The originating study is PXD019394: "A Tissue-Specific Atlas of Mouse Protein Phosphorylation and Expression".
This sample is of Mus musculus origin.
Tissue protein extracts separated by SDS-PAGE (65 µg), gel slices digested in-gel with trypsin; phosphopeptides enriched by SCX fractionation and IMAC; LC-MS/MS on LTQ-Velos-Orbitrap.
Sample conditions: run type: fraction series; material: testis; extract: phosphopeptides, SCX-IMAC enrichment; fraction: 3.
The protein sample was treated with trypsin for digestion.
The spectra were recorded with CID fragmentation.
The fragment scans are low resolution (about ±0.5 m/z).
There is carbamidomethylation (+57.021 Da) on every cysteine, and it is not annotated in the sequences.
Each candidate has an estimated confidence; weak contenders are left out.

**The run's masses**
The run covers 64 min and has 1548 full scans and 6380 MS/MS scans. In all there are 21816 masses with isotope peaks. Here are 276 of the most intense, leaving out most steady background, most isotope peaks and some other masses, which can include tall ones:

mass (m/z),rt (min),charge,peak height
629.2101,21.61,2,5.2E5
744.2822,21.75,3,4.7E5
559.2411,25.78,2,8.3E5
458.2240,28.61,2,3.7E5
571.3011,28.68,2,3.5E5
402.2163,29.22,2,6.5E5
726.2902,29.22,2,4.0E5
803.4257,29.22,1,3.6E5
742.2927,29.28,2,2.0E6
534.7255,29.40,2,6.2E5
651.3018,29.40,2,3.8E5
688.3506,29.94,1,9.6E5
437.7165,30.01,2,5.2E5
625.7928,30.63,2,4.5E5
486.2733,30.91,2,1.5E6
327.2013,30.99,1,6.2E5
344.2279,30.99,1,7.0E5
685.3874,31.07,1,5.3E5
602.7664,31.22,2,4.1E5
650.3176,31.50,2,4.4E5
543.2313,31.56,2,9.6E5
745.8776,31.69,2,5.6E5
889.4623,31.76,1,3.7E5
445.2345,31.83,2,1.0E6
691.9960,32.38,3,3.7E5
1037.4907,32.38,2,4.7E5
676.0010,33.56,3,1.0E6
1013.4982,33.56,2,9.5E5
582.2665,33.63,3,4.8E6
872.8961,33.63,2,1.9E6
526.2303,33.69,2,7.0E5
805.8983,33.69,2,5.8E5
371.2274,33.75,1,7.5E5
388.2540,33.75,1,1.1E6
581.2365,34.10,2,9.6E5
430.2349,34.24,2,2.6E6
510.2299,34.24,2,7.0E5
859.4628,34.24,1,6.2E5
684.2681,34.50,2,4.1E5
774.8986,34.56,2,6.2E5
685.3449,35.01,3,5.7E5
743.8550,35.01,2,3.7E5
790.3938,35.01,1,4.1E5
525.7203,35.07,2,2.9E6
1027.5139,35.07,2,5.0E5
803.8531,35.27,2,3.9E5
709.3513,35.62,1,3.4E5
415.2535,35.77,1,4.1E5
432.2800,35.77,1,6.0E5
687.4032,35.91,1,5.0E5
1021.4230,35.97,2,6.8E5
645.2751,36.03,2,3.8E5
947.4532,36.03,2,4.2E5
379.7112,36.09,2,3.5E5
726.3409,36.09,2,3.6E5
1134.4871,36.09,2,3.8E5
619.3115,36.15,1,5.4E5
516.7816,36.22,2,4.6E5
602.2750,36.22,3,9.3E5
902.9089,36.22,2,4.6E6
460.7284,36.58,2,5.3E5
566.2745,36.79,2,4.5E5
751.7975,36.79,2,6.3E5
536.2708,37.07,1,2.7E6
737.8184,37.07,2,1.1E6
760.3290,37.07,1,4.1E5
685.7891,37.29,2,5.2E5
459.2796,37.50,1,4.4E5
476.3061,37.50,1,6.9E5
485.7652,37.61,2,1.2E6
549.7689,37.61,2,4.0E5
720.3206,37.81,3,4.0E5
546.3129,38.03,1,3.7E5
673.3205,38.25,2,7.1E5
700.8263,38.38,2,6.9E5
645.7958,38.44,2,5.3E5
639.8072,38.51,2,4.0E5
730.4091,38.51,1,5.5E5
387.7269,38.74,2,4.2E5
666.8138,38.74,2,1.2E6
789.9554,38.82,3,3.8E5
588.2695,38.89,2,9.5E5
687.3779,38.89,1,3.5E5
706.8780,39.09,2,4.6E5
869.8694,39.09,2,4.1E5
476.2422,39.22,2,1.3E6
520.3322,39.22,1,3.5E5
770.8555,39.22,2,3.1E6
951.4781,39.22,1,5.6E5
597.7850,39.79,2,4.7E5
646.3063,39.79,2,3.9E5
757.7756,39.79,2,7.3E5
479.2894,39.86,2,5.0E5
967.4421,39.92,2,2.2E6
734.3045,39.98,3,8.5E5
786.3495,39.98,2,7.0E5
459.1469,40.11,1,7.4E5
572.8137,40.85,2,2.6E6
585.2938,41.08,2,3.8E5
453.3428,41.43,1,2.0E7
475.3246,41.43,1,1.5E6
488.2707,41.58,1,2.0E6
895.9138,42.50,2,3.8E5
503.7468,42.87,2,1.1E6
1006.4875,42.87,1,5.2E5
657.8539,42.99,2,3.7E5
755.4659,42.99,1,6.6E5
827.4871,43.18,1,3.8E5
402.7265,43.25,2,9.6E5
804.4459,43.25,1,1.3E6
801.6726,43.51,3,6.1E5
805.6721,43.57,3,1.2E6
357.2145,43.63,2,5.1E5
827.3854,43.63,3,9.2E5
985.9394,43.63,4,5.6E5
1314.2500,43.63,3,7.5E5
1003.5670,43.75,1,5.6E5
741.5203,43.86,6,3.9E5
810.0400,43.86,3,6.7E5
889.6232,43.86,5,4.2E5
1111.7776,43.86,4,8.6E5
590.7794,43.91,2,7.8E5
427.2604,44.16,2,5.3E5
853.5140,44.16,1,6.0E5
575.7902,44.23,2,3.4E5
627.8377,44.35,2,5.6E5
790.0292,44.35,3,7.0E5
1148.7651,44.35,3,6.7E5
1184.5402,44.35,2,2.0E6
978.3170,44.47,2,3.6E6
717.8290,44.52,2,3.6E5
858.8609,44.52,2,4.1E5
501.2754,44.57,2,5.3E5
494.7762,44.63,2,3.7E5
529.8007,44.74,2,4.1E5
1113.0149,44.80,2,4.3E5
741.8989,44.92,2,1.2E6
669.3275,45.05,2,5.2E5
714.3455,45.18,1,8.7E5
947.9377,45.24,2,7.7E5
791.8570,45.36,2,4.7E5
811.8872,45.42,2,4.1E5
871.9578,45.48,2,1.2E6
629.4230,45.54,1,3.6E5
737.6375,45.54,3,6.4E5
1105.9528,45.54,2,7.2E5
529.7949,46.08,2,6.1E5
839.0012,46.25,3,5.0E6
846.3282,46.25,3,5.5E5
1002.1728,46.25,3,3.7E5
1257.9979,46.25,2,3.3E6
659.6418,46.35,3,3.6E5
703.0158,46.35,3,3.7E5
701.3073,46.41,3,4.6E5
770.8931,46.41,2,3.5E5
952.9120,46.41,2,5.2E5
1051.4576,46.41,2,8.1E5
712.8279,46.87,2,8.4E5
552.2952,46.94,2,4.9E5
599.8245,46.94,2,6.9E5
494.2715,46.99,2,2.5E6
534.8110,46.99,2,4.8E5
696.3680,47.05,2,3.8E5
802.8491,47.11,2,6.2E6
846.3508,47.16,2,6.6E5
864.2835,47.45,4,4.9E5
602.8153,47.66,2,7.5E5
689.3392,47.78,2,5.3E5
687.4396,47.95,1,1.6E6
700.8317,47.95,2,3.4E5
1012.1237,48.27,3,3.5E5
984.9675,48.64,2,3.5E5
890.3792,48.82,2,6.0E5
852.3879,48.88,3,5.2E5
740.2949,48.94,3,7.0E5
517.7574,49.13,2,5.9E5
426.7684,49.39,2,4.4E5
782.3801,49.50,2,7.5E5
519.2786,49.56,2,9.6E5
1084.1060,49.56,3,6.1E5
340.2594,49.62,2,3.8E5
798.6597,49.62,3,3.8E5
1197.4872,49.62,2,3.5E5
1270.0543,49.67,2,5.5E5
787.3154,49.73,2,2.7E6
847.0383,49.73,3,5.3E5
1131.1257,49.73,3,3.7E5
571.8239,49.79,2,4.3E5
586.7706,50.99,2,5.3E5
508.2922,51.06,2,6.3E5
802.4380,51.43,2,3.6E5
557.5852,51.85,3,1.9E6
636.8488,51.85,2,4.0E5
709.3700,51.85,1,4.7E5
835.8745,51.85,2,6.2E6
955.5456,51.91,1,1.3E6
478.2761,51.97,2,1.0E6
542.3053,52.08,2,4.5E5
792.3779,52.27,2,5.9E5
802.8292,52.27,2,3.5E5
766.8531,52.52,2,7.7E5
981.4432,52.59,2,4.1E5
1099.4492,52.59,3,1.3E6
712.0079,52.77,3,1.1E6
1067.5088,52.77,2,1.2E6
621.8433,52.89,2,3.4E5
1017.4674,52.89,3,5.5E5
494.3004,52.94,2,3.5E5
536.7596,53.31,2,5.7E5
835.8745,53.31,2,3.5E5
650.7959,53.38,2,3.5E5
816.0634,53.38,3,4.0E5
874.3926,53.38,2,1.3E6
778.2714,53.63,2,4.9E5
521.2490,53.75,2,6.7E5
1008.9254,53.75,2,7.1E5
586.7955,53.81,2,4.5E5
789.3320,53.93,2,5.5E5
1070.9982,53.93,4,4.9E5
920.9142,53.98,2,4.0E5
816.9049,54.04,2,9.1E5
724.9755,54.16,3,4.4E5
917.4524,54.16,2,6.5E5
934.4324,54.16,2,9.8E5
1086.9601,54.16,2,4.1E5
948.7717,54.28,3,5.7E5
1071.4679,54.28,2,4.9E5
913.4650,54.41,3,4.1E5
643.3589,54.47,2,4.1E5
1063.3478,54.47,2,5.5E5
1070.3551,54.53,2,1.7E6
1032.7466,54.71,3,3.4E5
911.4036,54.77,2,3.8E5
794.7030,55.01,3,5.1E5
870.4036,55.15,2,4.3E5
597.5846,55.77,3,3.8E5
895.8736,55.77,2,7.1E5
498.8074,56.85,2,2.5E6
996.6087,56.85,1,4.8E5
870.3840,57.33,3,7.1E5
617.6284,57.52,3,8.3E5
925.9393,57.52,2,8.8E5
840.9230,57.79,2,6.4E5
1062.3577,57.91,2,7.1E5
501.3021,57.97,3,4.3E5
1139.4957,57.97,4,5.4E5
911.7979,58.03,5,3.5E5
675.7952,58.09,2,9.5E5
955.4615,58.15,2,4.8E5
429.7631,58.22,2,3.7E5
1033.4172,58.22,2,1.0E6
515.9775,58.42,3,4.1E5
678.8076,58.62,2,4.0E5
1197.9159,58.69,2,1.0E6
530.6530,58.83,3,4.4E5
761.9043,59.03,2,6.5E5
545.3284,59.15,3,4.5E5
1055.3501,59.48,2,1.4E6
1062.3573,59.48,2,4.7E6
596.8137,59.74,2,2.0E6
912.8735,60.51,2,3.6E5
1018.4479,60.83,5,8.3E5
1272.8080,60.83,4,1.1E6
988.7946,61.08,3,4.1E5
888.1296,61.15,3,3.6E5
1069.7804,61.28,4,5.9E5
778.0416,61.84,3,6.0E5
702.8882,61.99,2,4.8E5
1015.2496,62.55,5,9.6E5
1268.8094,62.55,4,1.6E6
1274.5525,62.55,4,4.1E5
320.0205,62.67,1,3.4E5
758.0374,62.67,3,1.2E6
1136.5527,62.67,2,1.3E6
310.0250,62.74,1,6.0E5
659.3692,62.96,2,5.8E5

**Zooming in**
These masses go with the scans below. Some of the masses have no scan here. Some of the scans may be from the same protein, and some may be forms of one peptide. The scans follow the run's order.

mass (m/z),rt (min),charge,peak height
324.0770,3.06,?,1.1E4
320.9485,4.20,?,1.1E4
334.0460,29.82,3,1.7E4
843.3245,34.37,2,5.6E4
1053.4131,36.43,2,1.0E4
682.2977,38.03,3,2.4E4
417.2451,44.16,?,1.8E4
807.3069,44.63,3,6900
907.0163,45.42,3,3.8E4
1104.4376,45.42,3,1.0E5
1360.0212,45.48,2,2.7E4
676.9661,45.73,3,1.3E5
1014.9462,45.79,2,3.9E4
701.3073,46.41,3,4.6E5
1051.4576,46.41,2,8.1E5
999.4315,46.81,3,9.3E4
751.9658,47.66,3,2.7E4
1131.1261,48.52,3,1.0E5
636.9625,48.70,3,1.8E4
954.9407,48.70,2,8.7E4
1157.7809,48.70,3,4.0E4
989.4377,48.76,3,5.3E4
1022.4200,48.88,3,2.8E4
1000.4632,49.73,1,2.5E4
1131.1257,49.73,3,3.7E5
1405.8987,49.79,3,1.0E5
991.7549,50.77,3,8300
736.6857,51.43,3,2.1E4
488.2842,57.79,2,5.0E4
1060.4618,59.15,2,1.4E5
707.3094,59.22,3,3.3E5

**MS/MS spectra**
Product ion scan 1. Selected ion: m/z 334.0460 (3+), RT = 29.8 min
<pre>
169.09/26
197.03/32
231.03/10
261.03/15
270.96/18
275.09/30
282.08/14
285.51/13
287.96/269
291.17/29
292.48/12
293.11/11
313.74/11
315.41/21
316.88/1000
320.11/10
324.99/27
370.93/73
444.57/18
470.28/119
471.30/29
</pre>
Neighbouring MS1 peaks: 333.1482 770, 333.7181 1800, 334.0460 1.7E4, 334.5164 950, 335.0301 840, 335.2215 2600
Interpretation: unknown

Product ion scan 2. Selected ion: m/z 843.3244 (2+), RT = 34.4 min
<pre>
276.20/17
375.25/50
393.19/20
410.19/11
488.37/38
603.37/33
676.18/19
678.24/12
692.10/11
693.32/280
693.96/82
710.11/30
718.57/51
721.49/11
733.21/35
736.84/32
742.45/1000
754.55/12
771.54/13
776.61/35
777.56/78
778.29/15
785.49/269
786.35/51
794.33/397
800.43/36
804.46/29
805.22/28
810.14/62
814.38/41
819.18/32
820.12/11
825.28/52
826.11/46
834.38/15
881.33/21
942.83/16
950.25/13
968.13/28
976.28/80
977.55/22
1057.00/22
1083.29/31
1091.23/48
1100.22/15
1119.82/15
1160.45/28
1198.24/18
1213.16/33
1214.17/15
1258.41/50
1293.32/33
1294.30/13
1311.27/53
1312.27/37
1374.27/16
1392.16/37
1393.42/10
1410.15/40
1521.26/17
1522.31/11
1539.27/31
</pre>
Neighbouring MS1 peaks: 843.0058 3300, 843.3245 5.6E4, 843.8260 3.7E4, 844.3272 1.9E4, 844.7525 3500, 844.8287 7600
Interpretation: DSPQS[Phospho]DEEDDIVEK, probability 0.99
Protein: RIKEN cDNA 4933409G03 gene (4933409G03Rik, A0ABJ3HP05)
Marked peaks:
742.45 → y12++
794.33 → p-H3PO4++
693.32 → b6-NH3+ or y12-H3PO4++
785.49 → y13++
693.96 → y11++
976.28 → y8+
1311.27 → b11+
1258.41 → y10+
375.25 → y3+
1091.23 → y9+
488.37 → y4+
603.37 → y5+
1293.32 → b11-H2O+
736.84 → y13-H3PO4++
1083.29 → b9+
710.11 → b6+
968.13 → b8+
1160.45 → y10-H3PO4+
1100.22 → b10-H3PO4+

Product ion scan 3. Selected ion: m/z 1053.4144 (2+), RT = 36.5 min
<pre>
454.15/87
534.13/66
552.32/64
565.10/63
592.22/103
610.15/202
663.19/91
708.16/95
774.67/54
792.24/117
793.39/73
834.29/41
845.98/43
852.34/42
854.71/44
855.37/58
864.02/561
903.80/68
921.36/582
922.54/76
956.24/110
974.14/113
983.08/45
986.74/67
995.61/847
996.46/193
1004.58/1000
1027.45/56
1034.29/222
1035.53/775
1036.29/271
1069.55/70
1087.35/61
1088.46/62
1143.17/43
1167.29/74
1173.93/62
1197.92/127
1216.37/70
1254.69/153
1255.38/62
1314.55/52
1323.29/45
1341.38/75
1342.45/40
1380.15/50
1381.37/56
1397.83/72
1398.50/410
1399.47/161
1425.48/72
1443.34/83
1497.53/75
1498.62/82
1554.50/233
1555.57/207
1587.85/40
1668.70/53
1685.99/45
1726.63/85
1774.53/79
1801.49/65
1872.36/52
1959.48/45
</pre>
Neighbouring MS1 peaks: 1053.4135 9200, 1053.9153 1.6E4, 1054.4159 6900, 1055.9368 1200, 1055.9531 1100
Interpretation: S[Phospho]PDGDGVGSGYIEENEDASK, probability 0.99
Protein: F-box only protein 9 (Fbxo9, Q8BK06)
Marked peaks:
1004.58 → p-H3PO4++
921.36 → y8+
864.02 → y17++
1398.50 → y13+
1554.50 → y15+
1034.29 → y9+
1555.57 → y15+ M+1
610.15 → b7-H3PO4+
1399.47 → y13+ M+1
1254.69 → y11+
792.24 → y7+
974.14 → b11-H3PO4+
708.16 → b7+
663.19 → y6+
454.15 → b5-H3PO4+
1726.63 → y17+
1443.34 → b14+
1498.62 → y14+ M+1
1774.53 → b18-H3PO4+
922.54 → y8+ M+1
1341.38 → y12+
1497.53 → y14+
1167.29 → b12-H2O+
793.39 → y7+ M+1
1425.48 → b14-H2O+
1216.37 → b13-H3PO4+
534.13 → b5-H2O+
1801.49 → b17+
1087.35 → b12-H3PO4+
1381.37 → y13-NH3+
1668.70 → b16-H2O+
1314.55 → b13+
1959.48 → b19+
852.34 → b9+
834.29 → b9-H2O+
1342.45 → y12+ M+1

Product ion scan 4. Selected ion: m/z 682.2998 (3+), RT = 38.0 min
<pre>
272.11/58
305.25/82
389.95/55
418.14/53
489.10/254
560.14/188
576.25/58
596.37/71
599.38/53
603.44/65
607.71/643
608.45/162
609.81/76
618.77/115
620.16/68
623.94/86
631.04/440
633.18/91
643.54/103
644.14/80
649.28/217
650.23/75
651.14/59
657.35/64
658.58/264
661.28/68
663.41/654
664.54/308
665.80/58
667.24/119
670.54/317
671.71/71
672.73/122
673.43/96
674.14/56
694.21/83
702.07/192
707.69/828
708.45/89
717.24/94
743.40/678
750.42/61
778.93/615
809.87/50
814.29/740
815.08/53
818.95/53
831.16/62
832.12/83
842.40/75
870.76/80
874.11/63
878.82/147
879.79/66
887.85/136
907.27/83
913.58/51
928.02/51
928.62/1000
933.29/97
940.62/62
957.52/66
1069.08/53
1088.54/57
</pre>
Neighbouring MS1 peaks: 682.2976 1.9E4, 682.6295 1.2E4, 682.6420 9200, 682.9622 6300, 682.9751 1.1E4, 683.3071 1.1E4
Interpretation: [Acetyl]-M[Oxidation]DLAAAAEPGAGS[Phospho]QHPEVR, probability 0.99
Protein: DNA replication licensing factor MCM6 (Mcm6, P97311)
Marked peaks:
928.62 → y18++
707.69 → y13++
814.29 → y16++
743.40 → y14++
663.41 → y12-H2O++
607.71 → y11++
778.93 → y15++
631.04 → b6+
489.10 → b4+
702.07 → b7+
560.14 → b5+
672.73 → y12++
694.21 → y14-H3PO4++
870.76 → y17++
831.16 → b8+
418.14 → b3+

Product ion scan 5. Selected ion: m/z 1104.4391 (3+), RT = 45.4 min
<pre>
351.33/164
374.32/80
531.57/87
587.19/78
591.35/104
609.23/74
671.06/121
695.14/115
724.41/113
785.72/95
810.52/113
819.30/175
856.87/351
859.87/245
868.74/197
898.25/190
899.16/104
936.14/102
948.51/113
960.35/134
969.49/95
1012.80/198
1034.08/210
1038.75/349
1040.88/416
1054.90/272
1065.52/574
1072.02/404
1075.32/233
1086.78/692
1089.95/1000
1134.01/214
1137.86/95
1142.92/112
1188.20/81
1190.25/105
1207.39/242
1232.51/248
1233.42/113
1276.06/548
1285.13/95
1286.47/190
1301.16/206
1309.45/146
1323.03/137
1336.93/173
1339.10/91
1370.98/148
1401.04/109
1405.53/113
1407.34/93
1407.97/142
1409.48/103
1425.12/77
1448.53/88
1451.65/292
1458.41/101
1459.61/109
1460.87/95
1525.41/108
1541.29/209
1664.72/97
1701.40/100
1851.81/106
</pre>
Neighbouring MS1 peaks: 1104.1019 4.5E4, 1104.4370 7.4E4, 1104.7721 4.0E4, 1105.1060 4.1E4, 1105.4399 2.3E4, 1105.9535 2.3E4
Interpretation: S[Phospho]PDLSNQNSDQANEEWETASESSDFASER via the M+1 peak, probability 0.80; else SPDLS[Phospho]NQNSDQANEEWETASESSDFASER via the M+1 peak, probability 0.10
Protein: Protein PRRC2A (Prrc2a, Q7TSC1)
Marked peaks (top candidate):
1089.95 → b19-H2O++
1086.78 → y19++
856.87 → y15-H2O++
1451.65 → b13+ or b26-H2O++
1207.39 → b21++
1012.80 → b17++
898.25 → y8+
1286.47 → y12+
1309.45 → y23++ or a12+
948.51 → b16++
724.41 → y6+ or b7-H3PO4+
1142.92 → b20++
899.16 → y8+ M+1
1409.48 → y25++
936.14 → b8+
1460.87 → b26++
1285.13 → b23-H2O++
1188.20 → y21++
374.32 → y3-NH3+
1425.12 → b25++
609.23 → y5+

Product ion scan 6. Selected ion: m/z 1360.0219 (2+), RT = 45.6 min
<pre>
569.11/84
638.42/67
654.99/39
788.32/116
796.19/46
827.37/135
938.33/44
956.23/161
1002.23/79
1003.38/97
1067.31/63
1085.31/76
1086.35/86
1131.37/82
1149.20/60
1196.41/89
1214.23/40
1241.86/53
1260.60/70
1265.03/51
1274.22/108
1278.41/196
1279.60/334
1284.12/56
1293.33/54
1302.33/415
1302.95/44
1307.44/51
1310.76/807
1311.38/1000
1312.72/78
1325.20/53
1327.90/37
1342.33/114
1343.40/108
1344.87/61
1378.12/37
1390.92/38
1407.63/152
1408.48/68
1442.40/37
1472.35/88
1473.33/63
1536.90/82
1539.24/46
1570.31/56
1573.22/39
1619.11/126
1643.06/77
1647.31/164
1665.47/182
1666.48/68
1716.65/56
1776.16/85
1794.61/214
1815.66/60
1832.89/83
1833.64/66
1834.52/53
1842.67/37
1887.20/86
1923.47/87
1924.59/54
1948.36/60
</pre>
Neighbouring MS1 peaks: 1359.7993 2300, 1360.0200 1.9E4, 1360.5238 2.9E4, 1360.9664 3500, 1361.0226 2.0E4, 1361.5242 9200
Interpretation: GDLS[Phospho]DVEEEEEEEM[Oxidation]DVDEATGAPK, probability 0.99
Protein: Paired amphipathic helix protein Sin3a (Sin3a, Q60520)
Marked peaks:
1311.38 → p-H3PO4++
1794.61 → y16+
1278.41 → y12+
1665.47 → y15+
956.23 → b9-H3PO4+
1407.63 → y13+
827.37 → b8-H3PO4+
788.32 → y8+
1274.22 → y22++
1472.35 → b13-H3PO4+
1923.47 → y17+
569.11 → b6-H3PO4+
1131.37 → y11-H2O+
1002.23 → y10+
1085.31 → b10-H3PO4+
1260.60 → y12-H2O+
1666.48 → y15+ M+1
1408.48 → y13+ M+1
1473.33 → b13-H3PO4+ M+1
1570.31 → b13+
1924.59 → y17+ M+1
796.19 → b7+
1214.23 → b11-H3PO4+

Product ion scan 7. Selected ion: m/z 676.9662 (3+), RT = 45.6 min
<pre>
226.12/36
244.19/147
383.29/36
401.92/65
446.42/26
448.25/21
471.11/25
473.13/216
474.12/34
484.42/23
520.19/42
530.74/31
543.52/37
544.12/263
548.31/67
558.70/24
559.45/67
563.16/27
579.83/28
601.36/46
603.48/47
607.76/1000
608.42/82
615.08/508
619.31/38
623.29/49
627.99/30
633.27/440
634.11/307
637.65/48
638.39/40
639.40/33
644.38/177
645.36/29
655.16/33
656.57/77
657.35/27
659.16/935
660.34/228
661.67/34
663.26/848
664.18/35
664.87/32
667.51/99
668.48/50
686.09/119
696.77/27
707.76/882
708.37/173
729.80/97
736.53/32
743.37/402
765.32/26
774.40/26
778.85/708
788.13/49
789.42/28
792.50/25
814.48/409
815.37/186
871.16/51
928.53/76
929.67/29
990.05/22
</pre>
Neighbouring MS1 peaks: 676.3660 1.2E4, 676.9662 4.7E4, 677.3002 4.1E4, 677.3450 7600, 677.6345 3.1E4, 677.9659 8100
Relative to scan 4, this peptide measures about 16.00 Da lighter. Shared peaks include that scan's y11++, y13++, y14++, y15++ and y16++. Shifted by that mass: scan 4's b3+ to 401.92, b4+ to 473.13, b5+ to 544.12, b6+ to 615.08, b7+ to 686.09.
Interpretation: [Acetyl]-MDLAAAAEPGAGS[Phospho]QHPEVR, probability 0.99
Protein: DNA replication licensing factor MCM6 (Mcm6, P97311)
Marked peaks:
607.76 → y11++
707.76 → y13++
778.85 → y15++
615.08 → b6+
814.48 → y16++
743.37 → y14++
544.12 → b5+
473.13 → b4+
644.38 → p-H3PO4+++
686.09 → b7+
729.80 → y15-H3PO4++
401.92 → b3+
623.29 → y12-H3PO4++
474.12 → b4+ M+1
530.74 → y9++
558.70 → y11-H3PO4++

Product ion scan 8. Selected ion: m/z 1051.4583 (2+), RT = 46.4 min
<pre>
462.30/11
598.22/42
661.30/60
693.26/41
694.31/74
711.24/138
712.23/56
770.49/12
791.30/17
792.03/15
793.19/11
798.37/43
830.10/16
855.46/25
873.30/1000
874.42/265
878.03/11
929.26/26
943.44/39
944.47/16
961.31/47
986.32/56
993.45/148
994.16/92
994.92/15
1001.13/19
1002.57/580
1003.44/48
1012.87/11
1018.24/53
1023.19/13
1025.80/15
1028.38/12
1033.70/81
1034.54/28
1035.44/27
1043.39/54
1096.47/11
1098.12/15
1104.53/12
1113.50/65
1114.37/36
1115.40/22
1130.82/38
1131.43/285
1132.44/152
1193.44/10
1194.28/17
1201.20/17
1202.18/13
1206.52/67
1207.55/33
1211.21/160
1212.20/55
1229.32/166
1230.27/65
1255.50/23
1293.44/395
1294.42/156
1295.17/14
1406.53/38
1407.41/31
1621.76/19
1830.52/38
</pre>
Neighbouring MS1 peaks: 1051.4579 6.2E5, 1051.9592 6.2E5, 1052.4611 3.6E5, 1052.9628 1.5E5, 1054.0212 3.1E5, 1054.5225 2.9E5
Interpretation: ASNET[Phospho]LISYGIPDNDEQR, probability 0.45; else AS[Phospho]NETLISYGIPDNDEQR, probability 0.45
Protein: Spermatogenesis-associated protein 33 (Spata33, Q8C624)
Marked peaks (top candidate):
873.30 → y7+
1002.57 → p-H3PO4++
1293.44 → y11+
1131.43 → b11-H3PO4+
874.42 → y7+ M+1
1229.32 → b11+
1211.21 → b11-H2O+
1294.42 → y11+ M+1
1132.44 → b11-H3PO4+ M+1
711.24 → b7-H3PO4+
1206.52 → y10+
1230.27 → b11+ M+1
661.30 → y5+
986.32 → y8+
712.23 → b7-H3PO4+ M+1
1212.20 → b11-H2O+ M+1
1043.39 → y9+
1018.24 → b10-H3PO4+
961.31 → b9-H3PO4+
798.37 → b8-H3PO4+
598.22 → b6-H3PO4+
1406.53 → y12+
1207.55 → y10+ M+1
1407.41 → y12+ M+1
855.46 → y7-H2O+

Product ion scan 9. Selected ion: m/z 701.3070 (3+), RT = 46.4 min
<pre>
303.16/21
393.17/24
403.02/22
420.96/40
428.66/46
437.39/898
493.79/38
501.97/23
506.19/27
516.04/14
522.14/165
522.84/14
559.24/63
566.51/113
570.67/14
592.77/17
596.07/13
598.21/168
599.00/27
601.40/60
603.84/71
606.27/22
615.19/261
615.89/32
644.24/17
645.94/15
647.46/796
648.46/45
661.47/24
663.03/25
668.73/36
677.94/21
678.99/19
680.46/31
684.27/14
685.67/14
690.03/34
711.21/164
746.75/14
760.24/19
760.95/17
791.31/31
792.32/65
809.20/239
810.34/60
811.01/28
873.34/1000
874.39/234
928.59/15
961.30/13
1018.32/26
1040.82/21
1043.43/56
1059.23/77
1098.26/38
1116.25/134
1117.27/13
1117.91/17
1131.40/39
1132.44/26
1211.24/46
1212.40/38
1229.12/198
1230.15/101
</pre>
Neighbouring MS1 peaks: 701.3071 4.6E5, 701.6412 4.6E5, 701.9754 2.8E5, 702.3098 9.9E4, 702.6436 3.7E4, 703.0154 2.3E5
Interpretation: AS[Phospho]NETLISYGIPDNDEQR, probability 0.80; else ASNET[Phospho]LISYGIPDNDEQR, probability 0.15
Protein: Spermatogenesis-associated protein 33 (Spata33, Q8C624)
Marked peaks (top candidate):
873.34 → y7+
437.39 → y7++
647.46 → y11++
615.19 → b11++ or b12-H3PO4++
809.20 → b7+
874.39 → y7+ M+1
1229.12 → b11+
598.21 → b6-H3PO4+
522.14 → y9++
711.21 → b7-H3PO4+
1116.25 → b10+
566.51 → b11-H3PO4++
1230.15 → b11+ M+1
1059.23 → b9+
603.84 → y10++
810.34 → b7+ M+1
1043.43 → y9+
1131.40 → b11-H3PO4+
493.79 → y8++
1098.26 → b10-H2O+
811.01 → y14++
1132.44 → b11-H3PO4+ M+1
1018.32 → b10-H3PO4+
606.27 → b11-H2O++
303.16 → y2+
961.30 → b9-H3PO4+
1117.27 → b10+ M+1

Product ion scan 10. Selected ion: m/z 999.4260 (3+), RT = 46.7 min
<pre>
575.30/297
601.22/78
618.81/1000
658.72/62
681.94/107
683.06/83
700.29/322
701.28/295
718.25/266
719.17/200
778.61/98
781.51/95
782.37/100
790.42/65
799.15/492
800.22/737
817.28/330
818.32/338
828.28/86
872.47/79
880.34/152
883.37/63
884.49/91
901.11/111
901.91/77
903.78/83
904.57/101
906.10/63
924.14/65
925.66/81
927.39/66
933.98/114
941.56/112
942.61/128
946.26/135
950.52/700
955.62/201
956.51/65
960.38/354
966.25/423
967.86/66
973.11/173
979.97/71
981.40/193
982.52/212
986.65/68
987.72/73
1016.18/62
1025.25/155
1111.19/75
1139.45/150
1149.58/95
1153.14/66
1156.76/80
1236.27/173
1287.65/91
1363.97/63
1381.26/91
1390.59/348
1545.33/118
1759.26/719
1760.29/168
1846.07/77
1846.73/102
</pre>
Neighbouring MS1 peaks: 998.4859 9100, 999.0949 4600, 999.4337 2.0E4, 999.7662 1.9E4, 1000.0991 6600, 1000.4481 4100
Interpretation: AIQEYIDLS[Phospho]SDTEDVSPNCSSTVQEK via the M+1 peak, probability 0.40; else AIQEYIDLSS[Phospho]DTEDVSPNCSSTVQEK via the M+1 peak, probability 0.35; else AIQEYIDLSSDT[Phospho]EDVSPNCSSTVQEK via the M+1 peak, probability 0.10
Protein: SWI/SNF-related matrix-associated actin-dependent regulator of chromatin subfamily A containing DEAD/H box 1 (Smarcad1, Q04692)
Marked peaks (top candidate):
618.81 → y11++
966.25 → p-H3PO4+++
700.29 → b6-H2O+
575.30 → y10++
718.25 → b6+
1236.27 → y11+
1025.25 → y18++
880.34 → b15++
1139.45 → y20++
946.26 → b8+
1545.33 → b13+
941.56 → y17++
1846.73 → b16+
1153.14 → b20++
790.42 → y14++
924.14 → b16++
1016.18 → y18-H2O++

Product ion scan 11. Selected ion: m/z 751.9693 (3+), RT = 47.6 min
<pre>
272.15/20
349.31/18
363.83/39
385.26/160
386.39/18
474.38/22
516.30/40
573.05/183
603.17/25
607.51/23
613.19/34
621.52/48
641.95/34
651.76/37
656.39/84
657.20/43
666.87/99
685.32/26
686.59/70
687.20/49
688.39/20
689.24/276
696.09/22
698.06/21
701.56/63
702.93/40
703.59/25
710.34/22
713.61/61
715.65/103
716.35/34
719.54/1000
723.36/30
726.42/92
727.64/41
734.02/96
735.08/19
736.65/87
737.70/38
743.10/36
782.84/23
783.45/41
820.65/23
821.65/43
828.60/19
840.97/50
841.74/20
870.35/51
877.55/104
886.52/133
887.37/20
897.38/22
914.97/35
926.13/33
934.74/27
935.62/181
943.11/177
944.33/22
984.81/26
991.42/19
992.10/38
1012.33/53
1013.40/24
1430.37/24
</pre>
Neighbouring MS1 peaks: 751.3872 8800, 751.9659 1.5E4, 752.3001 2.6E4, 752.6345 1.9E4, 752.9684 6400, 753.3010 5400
Interpretation: RSS[Phospho]DSGLCS[Phospho]PPGS[Phospho]PLMLPR, probability 0.35; else RS[Phospho]SDSGLCS[Phospho]PPGS[Phospho]PLMLPR, probability 0.35; else RSSDS[Phospho]GLCS[Phospho]PPGS[Phospho]PLMLPR, probability 0.25
Protein: Mitogen-activated protein kinase kinase kinase 21 (Map3k21, Q8VDG6)
Marked peaks (top candidate):
719.54 → p-H3PO4+++
573.05 → y10++
935.62 → b16++
943.11 → b17-H3PO4++ or b8+
385.26 → y3+
886.52 → b16-H3PO4++
715.65 → b13-H3PO4++
726.42 → y6+
736.65 → y12++
656.39 → y11++
1012.33 → b9-H3PO4+
687.20 → y12-H3PO4++
783.45 → b7+
516.30 → y4+
363.83 → y6++
613.19 → b5+
685.32 → b7-H3PO4+
1013.40 → b9-H3PO4+ M+1
1430.37 → b13-H3PO4+
607.51 → y11-H3PO4++
272.15 → y2+
991.42 → b18-H3PO4++
386.39 → y3+ M+1

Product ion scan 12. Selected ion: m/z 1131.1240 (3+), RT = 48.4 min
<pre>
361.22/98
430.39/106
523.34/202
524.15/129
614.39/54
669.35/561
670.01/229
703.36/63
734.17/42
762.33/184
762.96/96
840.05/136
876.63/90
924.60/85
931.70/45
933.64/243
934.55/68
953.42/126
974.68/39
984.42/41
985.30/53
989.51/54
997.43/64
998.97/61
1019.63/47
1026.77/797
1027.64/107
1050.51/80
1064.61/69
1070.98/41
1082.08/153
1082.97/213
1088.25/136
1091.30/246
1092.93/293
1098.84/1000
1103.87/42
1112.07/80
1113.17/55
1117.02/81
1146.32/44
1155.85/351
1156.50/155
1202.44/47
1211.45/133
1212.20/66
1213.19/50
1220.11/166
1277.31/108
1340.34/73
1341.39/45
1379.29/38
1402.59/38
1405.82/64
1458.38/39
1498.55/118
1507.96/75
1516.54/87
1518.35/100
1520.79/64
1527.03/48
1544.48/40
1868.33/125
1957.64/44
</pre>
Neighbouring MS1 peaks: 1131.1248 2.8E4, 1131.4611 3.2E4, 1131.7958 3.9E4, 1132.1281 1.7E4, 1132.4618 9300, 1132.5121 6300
Interpretation: [Acetyl]-S[Phospho]DLGSEELEEEGENDLGEYEGERNEVGER, probability 0.55; else [Acetyl]-SDLGS[Phospho]EELEEEGENDLGEYEGERNEVGER, probability 0.40
Protein: Radial spoke head 1 homolog (Rsph1, Q8VIG3)
Marked peaks (top candidate):
1098.84 → p-H3PO4+++
1026.77 → y18++
669.35 → y11++
1155.85 → y20++
1091.30 → y19++
933.64 → y16++
523.34 → y9++
762.33 → y13++
1220.11 → y21++
1156.50 → y10-H2O+
1082.08 → b9+ or y19-H2O++
840.05 → b7+
1211.45 → b10+ or y21-NH3++
953.42 → b8+
1868.33 → b16+
430.39 → y7++
361.22 → y3+
876.63 → y15++
1516.54 → b26++
924.60 → y16-H2O++ or y16-NH3++
1340.34 → b11+
1405.82 → y24++
703.36 → y6+
985.30 → y26+++
1202.44 → b21++
1341.39 → b11+ M+1
1146.32 → y20-H2O++
984.42 → b9-H3PO4+
1544.48 → b27++
1379.29 → b12-H2O+

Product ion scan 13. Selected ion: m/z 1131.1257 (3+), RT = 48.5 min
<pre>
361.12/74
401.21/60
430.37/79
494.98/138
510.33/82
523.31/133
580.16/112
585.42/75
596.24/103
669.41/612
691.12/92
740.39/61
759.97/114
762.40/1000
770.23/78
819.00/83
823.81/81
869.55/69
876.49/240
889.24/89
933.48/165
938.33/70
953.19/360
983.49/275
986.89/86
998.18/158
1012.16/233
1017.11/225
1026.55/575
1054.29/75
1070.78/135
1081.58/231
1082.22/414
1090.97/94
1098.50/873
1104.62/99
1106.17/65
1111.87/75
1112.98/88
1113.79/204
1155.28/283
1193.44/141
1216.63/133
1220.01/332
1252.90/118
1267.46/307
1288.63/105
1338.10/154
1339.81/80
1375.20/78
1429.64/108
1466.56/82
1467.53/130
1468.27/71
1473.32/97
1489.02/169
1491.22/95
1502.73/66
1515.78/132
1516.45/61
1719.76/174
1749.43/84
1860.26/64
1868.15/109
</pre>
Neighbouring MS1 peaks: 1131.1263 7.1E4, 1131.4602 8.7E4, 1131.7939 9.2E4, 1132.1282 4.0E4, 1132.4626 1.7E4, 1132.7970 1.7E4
Interpretation: [Acetyl]-SDLGS[Phospho]EELEEEGENDLGEYEGERNEVGER, probability 0.70; else [Acetyl]-S[Phospho]DLGSEELEEEGENDLGEYEGERNEVGER, probability 0.30
Protein: Radial spoke head 1 homolog (Rsph1, Q8VIG3)
Marked peaks (top candidate):
762.40 → y13++
1098.50 → p-H3PO4+++
669.41 → y11++
1026.55 → y18++
1082.22 → b9+
953.19 → b8+
1220.01 → y21++
1267.46 → b22++ or y22-H2O++
1155.28 → y20++
876.49 → y15++
1012.16 → y26+++
1489.02 → y25++
933.48 → y16++
998.18 → y17++
1193.44 → b21-H2O++ or b10-H2O+
494.98 → y8++
523.31 → y9++
1515.78 → b26++
1467.53 → b26-H3PO4++
1090.97 → y19++
819.00 → y14++
1466.56 → y12+ or b25++
430.37 → y7++
1054.29 → a9+
361.12 → y3+

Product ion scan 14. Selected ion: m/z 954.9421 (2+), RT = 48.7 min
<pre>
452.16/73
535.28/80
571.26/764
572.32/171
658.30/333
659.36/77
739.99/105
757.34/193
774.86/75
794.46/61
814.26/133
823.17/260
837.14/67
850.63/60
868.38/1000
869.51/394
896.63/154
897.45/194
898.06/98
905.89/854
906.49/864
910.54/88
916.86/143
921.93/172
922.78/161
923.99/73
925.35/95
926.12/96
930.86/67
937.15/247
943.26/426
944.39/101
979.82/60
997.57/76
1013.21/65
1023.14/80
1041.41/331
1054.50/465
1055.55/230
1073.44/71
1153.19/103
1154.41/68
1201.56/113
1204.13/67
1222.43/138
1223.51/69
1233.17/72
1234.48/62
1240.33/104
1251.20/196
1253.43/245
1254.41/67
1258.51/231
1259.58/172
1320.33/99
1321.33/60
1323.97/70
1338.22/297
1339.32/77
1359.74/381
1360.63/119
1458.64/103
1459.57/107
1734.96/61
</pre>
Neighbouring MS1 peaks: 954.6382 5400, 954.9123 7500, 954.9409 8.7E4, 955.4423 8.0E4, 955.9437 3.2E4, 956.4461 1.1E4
Interpretation: S[Phospho]PGEVTGFGEPLSPGEIR, probability 0.99
Protein: Bromodomain containing 10 (Brd10, H3BKP8)
Marked peaks:
868.38 → y8+
905.89 → p-H3PO4++
571.26 → y5+
1054.50 → y10+
943.26 → b10-H3PO4+
869.51 → y8+ M+1
1359.74 → y13+
658.30 → y6+
1041.41 → b10+
823.17 → y16++
1258.51 → y12+
1055.55 → y10+ M+1
757.34 → b8-H3PO4+
1259.58 → y12+ M+1
572.32 → y5+ M+1
814.26 → b9-H3PO4+
1360.63 → y13+ M+1
1201.56 → y11+
1459.57 → y14+ M+1
1458.64 → y14+
944.39 → b10-H3PO4+ M+1
659.36 → y6+ M+1
997.57 → y9+
452.16 → b5-H3PO4+
837.14 → b8-H2O+
1013.21 → a10+
1234.48 → b12-NH3+
1734.96 → b17+
794.46 → y15++

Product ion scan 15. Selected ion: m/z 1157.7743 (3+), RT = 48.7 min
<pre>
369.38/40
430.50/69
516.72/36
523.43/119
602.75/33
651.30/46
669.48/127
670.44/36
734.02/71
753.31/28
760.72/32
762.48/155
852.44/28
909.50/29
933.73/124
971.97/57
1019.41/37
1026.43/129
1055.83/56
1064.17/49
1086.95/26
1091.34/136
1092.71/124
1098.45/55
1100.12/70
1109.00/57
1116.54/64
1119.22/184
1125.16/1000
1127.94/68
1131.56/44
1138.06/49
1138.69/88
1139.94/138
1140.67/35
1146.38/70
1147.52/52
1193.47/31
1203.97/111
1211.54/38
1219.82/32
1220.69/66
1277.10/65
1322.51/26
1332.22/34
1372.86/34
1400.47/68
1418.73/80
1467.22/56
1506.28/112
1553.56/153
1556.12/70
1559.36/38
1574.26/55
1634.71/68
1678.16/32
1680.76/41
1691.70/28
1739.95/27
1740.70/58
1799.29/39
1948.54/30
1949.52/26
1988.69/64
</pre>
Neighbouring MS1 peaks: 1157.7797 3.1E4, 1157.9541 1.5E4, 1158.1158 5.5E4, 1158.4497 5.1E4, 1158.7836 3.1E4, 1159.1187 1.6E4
Interpretation: [Acetyl]-S[Phospho]DLGS[Phospho]EELEEEGENDLGEYEGERNEVGER, probability 0.90
Protein: Radial spoke head 1 homolog (Rsph1, Q8VIG3)
Marked peaks:
1125.16 → p-H3PO4+++
762.48 → y13++
1091.34 → y19++
1026.43 → y18++
669.48 → y11++
933.73 → y16++
523.43 → y9++
1506.28 → b25++
734.02 → y12++
1556.12 → b26++
1988.69 → b17-NH3+
1574.26 → y27++
1332.22 → y23-H2O++
1948.54 → b16+
909.50 → b15-H2O++
1949.52 → b16+ M+1
1322.51 → b11-H3PO4+

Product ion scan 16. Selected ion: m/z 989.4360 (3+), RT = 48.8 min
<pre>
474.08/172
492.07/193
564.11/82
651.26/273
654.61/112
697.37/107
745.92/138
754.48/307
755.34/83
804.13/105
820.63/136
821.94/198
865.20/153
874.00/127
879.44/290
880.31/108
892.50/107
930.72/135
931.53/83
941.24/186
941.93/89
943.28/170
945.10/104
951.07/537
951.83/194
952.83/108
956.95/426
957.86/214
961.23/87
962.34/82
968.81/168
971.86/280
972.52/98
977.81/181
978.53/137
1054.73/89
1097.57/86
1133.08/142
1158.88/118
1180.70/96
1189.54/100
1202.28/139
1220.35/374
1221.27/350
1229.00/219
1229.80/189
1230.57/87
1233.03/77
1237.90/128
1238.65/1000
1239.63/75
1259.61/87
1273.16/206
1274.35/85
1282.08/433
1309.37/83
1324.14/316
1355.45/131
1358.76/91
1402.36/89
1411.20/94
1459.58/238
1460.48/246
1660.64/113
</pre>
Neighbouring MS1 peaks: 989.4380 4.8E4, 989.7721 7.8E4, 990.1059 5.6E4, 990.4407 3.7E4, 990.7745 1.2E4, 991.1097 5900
Interpretation: ASVFSPPSSQDSGLVSLSSSS[Phospho]PMSNESSK, probability 0.80; else ASVFSPPSSQDSGLVSLSSS[Phospho]SPMSNESSK, probability 0.15
Protein: Doublesex- and mab-3-related transcription factor 1 (Dmrt1, Q9QZ59)
Marked peaks (top candidate):
956.95 → p-H3PO4+++
1220.35 → y11+
1221.27 → y11+ M+1
754.48 → y14++
879.44 → y8+
651.26 → y6+
1460.48 → b15+ M+1
1459.58 → b15+
492.07 → b5+
474.08 → b5-H2O+
1202.28 → b24++ or y11-H2O+
1355.45 → y26++ or y27-H3PO4++
1237.90 → y24++
874.00 → b18++
1158.88 → b23++
880.31 → y8+ M+1
804.13 → y15++
1189.54 → y23++
961.23 → b20++
1097.57 → y21++
564.11 → y5+
1233.03 → y25-H3PO4++

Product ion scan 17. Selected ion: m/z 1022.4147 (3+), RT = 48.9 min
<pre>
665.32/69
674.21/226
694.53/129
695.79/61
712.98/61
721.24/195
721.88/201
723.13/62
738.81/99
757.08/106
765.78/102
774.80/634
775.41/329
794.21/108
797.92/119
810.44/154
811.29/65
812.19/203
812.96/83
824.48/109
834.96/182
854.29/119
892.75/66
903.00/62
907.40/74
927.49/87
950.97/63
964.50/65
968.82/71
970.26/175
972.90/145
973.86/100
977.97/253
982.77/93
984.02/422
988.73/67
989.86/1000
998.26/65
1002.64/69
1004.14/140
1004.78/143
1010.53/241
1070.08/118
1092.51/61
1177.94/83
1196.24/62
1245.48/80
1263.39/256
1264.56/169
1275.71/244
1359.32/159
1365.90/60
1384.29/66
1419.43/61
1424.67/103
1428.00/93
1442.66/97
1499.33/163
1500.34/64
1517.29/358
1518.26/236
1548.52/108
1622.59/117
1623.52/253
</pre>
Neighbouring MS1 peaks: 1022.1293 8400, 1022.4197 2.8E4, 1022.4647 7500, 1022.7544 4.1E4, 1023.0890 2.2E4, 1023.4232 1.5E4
Interpretation: SNS[Phospho]FS[Phospho]DEREFSAPSTPTGTLEFAGGDAK, probability 0.35; else S[Phospho]NSFS[Phospho]DEREFSAPSTPTGTLEFAGGDAK, probability 0.35; else S[Phospho]NS[Phospho]FSDEREFSAPSTPTGTLEFAGGDAK, probability 0.15
Protein: AHNAK nucleoprotein (Ahnak, E9Q616), if the peptide is right
Marked peaks (top candidate):
989.86 → p-H3PO4+++
774.80 → y16++
1517.29 → b12+
1263.39 → y13+
1275.71 → y24++
1518.26 → b12+ M+1
1264.56 → y13+ M+1
1499.33 → b12-H2O+
1359.32 → b10+
810.44 → y17++
797.92 → b6+
854.29 → y18++
1070.08 → y21++
1548.52 → y16+
794.21 → y8+
1424.67 → b26++
927.49 → y19++
1245.48 → y13-H2O+
907.40 → y9+
665.32 → y7+
892.75 → b15-H2O++
1419.43 → b12-H3PO4+

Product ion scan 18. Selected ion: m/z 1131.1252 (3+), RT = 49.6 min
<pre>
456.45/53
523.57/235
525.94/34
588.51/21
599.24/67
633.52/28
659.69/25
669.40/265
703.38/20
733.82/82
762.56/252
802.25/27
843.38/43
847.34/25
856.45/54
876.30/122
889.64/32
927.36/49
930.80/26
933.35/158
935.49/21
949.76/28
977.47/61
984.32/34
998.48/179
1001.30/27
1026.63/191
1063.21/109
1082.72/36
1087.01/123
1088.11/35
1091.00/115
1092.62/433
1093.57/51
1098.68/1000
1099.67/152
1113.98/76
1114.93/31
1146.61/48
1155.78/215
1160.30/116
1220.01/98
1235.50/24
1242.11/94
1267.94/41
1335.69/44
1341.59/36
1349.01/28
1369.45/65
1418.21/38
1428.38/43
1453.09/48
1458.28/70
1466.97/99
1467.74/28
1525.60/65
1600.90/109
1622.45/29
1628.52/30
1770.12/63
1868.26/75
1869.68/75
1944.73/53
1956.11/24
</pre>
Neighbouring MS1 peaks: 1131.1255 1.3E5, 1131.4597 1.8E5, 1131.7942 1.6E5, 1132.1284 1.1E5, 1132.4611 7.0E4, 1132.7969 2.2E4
Compared with scan 15, the neutral mass is about 79.95 Da lighter. Recurring here: that scan's y9++, y11++, y12++, y13++, y16++, y18++ and y19++.
Interpretation: [Acetyl]-S[Phospho]DLGSEELEEEGENDLGEYEGERNEVGER, probability 0.50; else [Acetyl]-SDLGS[Phospho]EELEEEGENDLGEYEGERNEVGER, probability 0.40
Protein: Radial spoke head 1 homolog (Rsph1, Q8VIG3)
Marked peaks (top candidate):
1098.68 → p-H3PO4+++
669.40 → y11++
762.56 → y13++
523.57 → y9++
1155.78 → y20++
1026.63 → y18++
933.35 → y16++
876.30 → y15++
1091.00 → y19++
1466.97 → b25++ or b26-H3PO4++
1220.01 → y21++
733.82 → y12++
1146.61 → y20-H2O++
984.32 → b9-H3PO4+
703.38 → y6+

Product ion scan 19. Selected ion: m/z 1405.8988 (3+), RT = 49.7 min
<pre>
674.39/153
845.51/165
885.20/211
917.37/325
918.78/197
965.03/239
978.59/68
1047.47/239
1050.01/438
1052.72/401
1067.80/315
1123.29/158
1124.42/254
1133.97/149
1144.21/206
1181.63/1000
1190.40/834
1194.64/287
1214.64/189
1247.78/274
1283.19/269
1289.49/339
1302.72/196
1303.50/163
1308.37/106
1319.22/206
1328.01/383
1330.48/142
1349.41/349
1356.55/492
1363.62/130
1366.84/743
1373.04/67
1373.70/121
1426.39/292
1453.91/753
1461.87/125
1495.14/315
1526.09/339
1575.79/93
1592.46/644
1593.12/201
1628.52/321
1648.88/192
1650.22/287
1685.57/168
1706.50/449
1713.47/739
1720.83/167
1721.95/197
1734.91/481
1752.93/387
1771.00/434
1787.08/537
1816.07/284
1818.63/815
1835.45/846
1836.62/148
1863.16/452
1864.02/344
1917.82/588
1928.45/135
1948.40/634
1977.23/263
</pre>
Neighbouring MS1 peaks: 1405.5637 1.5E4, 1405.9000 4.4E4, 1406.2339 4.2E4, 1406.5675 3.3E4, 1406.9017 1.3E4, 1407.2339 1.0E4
Interpretation: GADEDVDTFRQES[Phospho]QENSYDIDQGNLNFDEEPSDLQD via the M+1 peak, probability 0.45; else GADEDVDTFRQESQENS[Phospho]YDIDQGNLNFDEEPSDLQD via the M+1 peak, probability 0.35; else GADEDVDT[Phospho]FRQESQENSYDIDQGNLNFDEEPSDLQD via the M+1 peak, probability 0.10
Protein: Radial spoke head 1 homolog (Rsph1, Q8VIG3)
Marked peaks (top candidate):
1835.45 → y16+
1190.40 → b20++
1453.91 → b25++
1592.46 → y14+
1948.40 → y17+
1863.16 → b32++
1706.50 → y28++ or b29++
1771.00 → b30++
1247.78 → b21++
1977.23 → b34++ or y33-H2O++
1593.12 → b28-H3PO4++
1721.95 → b30-H3PO4++
1302.72 → b22-H2O++
845.51 → b15-H3PO4++
1133.97 → b19++
1836.62 → y16+ M+1
1928.45 → b34-H3PO4++
1461.87 → b26-H3PO4++
1308.37 → y11+
1373.04 → p-H3PO4+++

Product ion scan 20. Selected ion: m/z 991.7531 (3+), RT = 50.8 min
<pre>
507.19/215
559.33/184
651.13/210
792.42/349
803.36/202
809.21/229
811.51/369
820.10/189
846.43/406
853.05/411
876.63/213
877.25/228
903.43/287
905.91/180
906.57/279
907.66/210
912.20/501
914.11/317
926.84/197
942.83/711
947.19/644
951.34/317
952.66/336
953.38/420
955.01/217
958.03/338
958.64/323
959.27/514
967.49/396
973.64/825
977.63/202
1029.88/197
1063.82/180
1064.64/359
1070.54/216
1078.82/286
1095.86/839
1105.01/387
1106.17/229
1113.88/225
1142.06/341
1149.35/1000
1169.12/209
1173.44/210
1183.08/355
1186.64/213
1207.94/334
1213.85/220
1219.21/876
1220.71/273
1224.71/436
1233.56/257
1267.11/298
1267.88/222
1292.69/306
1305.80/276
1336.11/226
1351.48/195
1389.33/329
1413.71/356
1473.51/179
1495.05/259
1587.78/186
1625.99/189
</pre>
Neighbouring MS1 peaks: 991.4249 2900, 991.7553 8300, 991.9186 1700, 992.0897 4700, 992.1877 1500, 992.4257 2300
Interpretation: GVLECESASSEPSSYAVNQVLEEDEDE via the M+1 peak, probability 0.85
Protein: Doublesex- and mab-3-related transcription factor 1 (Dmrt1, Q9QZ59)
Marked peaks:
1149.35 → b11+
1219.21 → y10+
1105.01 → y9+ or b21++
792.42 → b15++
1389.33 → y12+
1233.56 → b23++
877.25 → b17++
1169.12 → b22++

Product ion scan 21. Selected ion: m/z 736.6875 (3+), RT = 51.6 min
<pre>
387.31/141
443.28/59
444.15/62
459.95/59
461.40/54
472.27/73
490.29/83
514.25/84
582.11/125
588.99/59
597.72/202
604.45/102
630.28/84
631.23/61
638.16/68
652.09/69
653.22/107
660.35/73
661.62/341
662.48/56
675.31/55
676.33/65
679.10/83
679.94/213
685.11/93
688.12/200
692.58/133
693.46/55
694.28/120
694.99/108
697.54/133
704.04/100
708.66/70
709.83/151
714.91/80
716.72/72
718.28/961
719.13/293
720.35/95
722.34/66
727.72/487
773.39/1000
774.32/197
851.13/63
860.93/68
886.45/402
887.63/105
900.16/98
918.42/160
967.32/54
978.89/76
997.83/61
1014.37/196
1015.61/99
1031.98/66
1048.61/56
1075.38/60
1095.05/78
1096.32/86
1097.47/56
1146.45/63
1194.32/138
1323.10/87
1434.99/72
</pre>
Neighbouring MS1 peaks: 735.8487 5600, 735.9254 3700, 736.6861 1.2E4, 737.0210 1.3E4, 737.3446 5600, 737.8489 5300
Interpretation: ATS[Phospho]PSNNVDEVQIPEISLSK, probability 0.65; else ATSPS[Phospho]NNVDEVQIPEISLSK, probability 0.15; else AT[Phospho]SPSNNVDEVQIPEISLSK, probability 0.10
Protein: Lysine-rich nucleolar protein 1 (Knop1, Q9Z2Q2)
Marked peaks (top candidate):
773.39 → y7+
718.28 → b13++
886.45 → y8+
661.62 → b12++
597.72 → b11++
774.32 → y7+ M+1
1014.37 → y9+
387.31 → y7++
1194.32 → b11+
887.63 → y8+ M+1
704.04 → p-H3PO4+++
1096.32 → b11-H3PO4+
679.10 → y12++
978.89 → b18-H2O++
638.16 → b6+
676.33 → y6+
851.13 → b8+
1097.47 → b11-H3PO4+ M+1

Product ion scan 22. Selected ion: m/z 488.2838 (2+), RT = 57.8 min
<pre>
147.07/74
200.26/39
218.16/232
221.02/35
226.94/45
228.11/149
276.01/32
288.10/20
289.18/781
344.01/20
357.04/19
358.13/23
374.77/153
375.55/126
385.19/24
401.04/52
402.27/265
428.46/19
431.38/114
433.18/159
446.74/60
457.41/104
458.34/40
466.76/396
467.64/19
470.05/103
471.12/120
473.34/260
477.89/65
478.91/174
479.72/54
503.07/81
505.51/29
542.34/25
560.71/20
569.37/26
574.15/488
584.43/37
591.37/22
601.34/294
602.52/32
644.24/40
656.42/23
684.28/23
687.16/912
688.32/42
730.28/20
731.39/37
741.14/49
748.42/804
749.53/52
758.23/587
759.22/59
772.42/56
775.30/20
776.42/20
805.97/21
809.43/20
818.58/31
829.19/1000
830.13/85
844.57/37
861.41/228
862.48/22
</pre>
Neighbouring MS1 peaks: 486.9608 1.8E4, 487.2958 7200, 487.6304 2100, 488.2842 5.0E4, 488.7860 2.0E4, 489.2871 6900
Interpretation: [Carbamyl]-AIFQAIAAK, probability 0.90
Protein: 6-phosphogluconate dehydrogenase, decarboxylating (Pgd, Q9DCD0)
Marked peaks:
829.19 → b8+
687.16 → b6+
748.42 → y7+
289.18 → y3+
758.23 → b7+
574.15 → b5+
601.34 → y6+
402.27 → y4+
473.34 → y5+
218.16 → y2+
861.41 → y8+
374.77 → y7++
228.11 → b2+
431.38 → y8++
830.13 → b8+ M+1
503.07 → b4+
147.07 → y1+
759.22 → b7+ M+1
749.53 → y7+ M+1
688.32 → b6+ M+1
731.39 → y7-NH3+
602.52 → y6+ M+1
385.19 → y4-NH3+
862.48 → y8+ M+1

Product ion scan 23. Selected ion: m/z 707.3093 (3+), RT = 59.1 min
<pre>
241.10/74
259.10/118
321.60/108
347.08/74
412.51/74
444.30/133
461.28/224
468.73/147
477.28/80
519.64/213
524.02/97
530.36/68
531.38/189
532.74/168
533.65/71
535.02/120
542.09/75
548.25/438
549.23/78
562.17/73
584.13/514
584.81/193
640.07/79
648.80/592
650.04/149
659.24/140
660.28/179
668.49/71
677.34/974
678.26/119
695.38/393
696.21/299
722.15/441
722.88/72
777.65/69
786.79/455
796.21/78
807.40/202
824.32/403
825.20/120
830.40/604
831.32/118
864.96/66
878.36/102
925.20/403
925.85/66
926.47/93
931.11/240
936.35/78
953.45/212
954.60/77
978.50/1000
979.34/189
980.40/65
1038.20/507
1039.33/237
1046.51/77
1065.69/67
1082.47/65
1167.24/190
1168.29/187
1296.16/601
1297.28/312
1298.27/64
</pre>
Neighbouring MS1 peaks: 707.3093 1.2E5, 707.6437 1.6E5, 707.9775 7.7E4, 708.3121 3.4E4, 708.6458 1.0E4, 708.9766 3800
Interpretation: [Acetyl]-MES[Phospho]PTKEIEEFESNSLK, probability 0.95
Protein: Dual specificity calcium/calmodulin-dependent 3',5'-cyclic nucleotide phosphodiesterase 1C (Pde1c, Q64338)
Marked peaks:
978.50 → b16-H2O++
677.34 → y6+
830.40 → b13++
648.80 → b10++
584.13 → b9++
1038.20 → b8+
786.79 → b12++
722.15 → b11++
548.25 → y5+
824.32 → y7+
925.20 → b7+
931.11 → b15++
1039.33 → b8+ M+1
461.28 → y4+
519.64 → b8++
953.45 → y8+
807.40 → y7-NH3+
1167.24 → b9+
660.28 → y6-NH3+
532.74 → y9-H2O++
659.24 → y6-H2O+
444.30 → y4-NH3+
535.02 → b9-H3PO4++
825.20 → y7+ M+1
678.26 → y6+ M+1
878.36 → b14-H2O++
477.28 → y8++
936.35 → y8-NH3+
796.21 → b6+
549.23 → y5+ M+1
954.60 → y8+ M+1
347.08 → y3+
1082.47 → y9+

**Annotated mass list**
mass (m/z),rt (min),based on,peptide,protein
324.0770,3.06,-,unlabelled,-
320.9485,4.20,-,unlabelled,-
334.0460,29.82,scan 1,unlabelled,-
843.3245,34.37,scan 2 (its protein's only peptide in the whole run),DSPQS[Phospho]DEEDDIVEK,RIKEN cDNA 4933409G03 gene (A0ABJ3HP05) (rests on one peptide)
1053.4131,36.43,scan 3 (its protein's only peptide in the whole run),S[Phospho]PDGDGVGSGYIEENEDASK,Fbxo9 (rests on one peptide)
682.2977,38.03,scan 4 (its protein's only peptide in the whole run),[Acetyl]-M[Oxidation]DLAAAAEPGAGS[Phospho]QHPEVR,Mcm6 (rests on one peptide)
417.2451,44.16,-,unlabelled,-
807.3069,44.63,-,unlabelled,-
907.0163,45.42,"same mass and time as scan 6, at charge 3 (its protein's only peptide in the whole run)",GDLS[Phospho]DVEEEEEEEM[Oxidation]DVDEATGAPK,Sin3a (rests on one peptide)
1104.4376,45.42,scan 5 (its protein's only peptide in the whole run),S[Phospho]PDLSNQNSDQANEEWETASESSDFASER via the M+1 peak (site uncertain),Prrc2a (rests on one peptide)
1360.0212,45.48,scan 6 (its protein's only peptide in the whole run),GDLS[Phospho]DVEEEEEEEM[Oxidation]DVDEATGAPK,Sin3a (rests on one peptide)
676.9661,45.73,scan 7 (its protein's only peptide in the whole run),[Acetyl]-MDLAAAAEPGAGS[Phospho]QHPEVR,Mcm6 (rests on one peptide)
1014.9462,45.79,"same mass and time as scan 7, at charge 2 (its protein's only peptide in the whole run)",[Acetyl]-MDLAAAAEPGAGS[Phospho]QHPEVR,Mcm6 (rests on one peptide)
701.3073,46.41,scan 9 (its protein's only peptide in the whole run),AS[Phospho]NETLISYGIPDNDEQR (site uncertain),Spata33 (rests on one peptide)
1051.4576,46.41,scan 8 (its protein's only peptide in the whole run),ASNET[Phospho]LISYGIPDNDEQR (site uncertain),Spata33 (rests on one peptide)
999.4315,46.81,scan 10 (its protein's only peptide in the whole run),AIQEYIDLS[Phospho]SDTEDVSPNCSSTVQEK via the M+1 peak (site uncertain),Smarcad1 (rests on one peptide)
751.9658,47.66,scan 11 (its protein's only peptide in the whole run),RSS[Phospho]DSGLCS[Phospho]PPGS[Phospho]PLMLPR (site uncertain),Map3k21 (rests on one peptide)
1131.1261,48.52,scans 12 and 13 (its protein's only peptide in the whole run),[Acetyl]-SDLGS[Phospho]EELEEEGENDLGEYEGERNEVGER (site uncertain),Rsph1 (rests on one peptide)
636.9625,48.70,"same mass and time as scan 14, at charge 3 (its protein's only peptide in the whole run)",S[Phospho]PGEVTGFGEPLSPGEIR,Brd10 (rests on one peptide)
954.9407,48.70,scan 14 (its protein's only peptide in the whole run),S[Phospho]PGEVTGFGEPLSPGEIR,Brd10 (rests on one peptide)
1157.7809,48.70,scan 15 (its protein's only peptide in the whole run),[Acetyl]-S[Phospho]DLGS[Phospho]EELEEEGENDLGEYEGERNEVGER,Rsph1 (rests on one peptide)
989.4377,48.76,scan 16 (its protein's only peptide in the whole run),ASVFSPPSSQDSGLVSLSSSS[Phospho]PMSNESSK (site uncertain),Dmrt1 (rests on one peptide)
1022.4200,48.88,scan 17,SNS[Phospho]FS[Phospho]DEREFSAPSTPTGTLEFAGGDAK (only a guess),"Ahnak, if the peptide is right"
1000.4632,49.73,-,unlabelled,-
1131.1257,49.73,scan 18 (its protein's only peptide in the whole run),[Acetyl]-S[Phospho]DLGSEELEEEGENDLGEYEGERNEVGER (site uncertain),Rsph1 (rests on one peptide)
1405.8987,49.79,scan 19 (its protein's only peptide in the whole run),GADEDVDTFRQES[Phospho]QENSYDIDQGNLNFDEEPSDLQD via the M+1 peak (site uncertain),Rsph1 (rests on one peptide)
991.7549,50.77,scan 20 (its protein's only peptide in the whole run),GVLECESASSEPSSYAVNQVLEEDEDE via the M+1 peak,Dmrt1 (rests on one peptide)
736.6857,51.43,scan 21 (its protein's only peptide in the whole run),ATS[Phospho]PSNNVDEVQIPEISLSK (site uncertain),Knop1 (rests on one peptide)
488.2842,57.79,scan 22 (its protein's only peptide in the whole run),[Carbamyl]-AIFQAIAAK,Pgd (rests on one peptide)
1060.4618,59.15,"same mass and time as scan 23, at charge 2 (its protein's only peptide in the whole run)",[Acetyl]-MES[Phospho]PTKEIEEFESNSLK,Pde1c (rests on one peptide)
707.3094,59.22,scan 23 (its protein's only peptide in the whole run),[Acetyl]-MES[Phospho]PTKEIEEFESNSLK,Pde1c (rests on one peptide)

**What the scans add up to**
- Scans 12, 13, 15, 18 and 19: 2 peptides of Radial spoke head 1 homolog (Rsph1, Q8VIG3). These scans cover residues 2-30 and 266-301 of its 301 residues.
- Scans 16 and 20: 2 peptides of Doublesex- and mab-3-related transcription factor 1 (Dmrt1, Q9QZ59). These scans cover residues 319-374 of its 374 residues.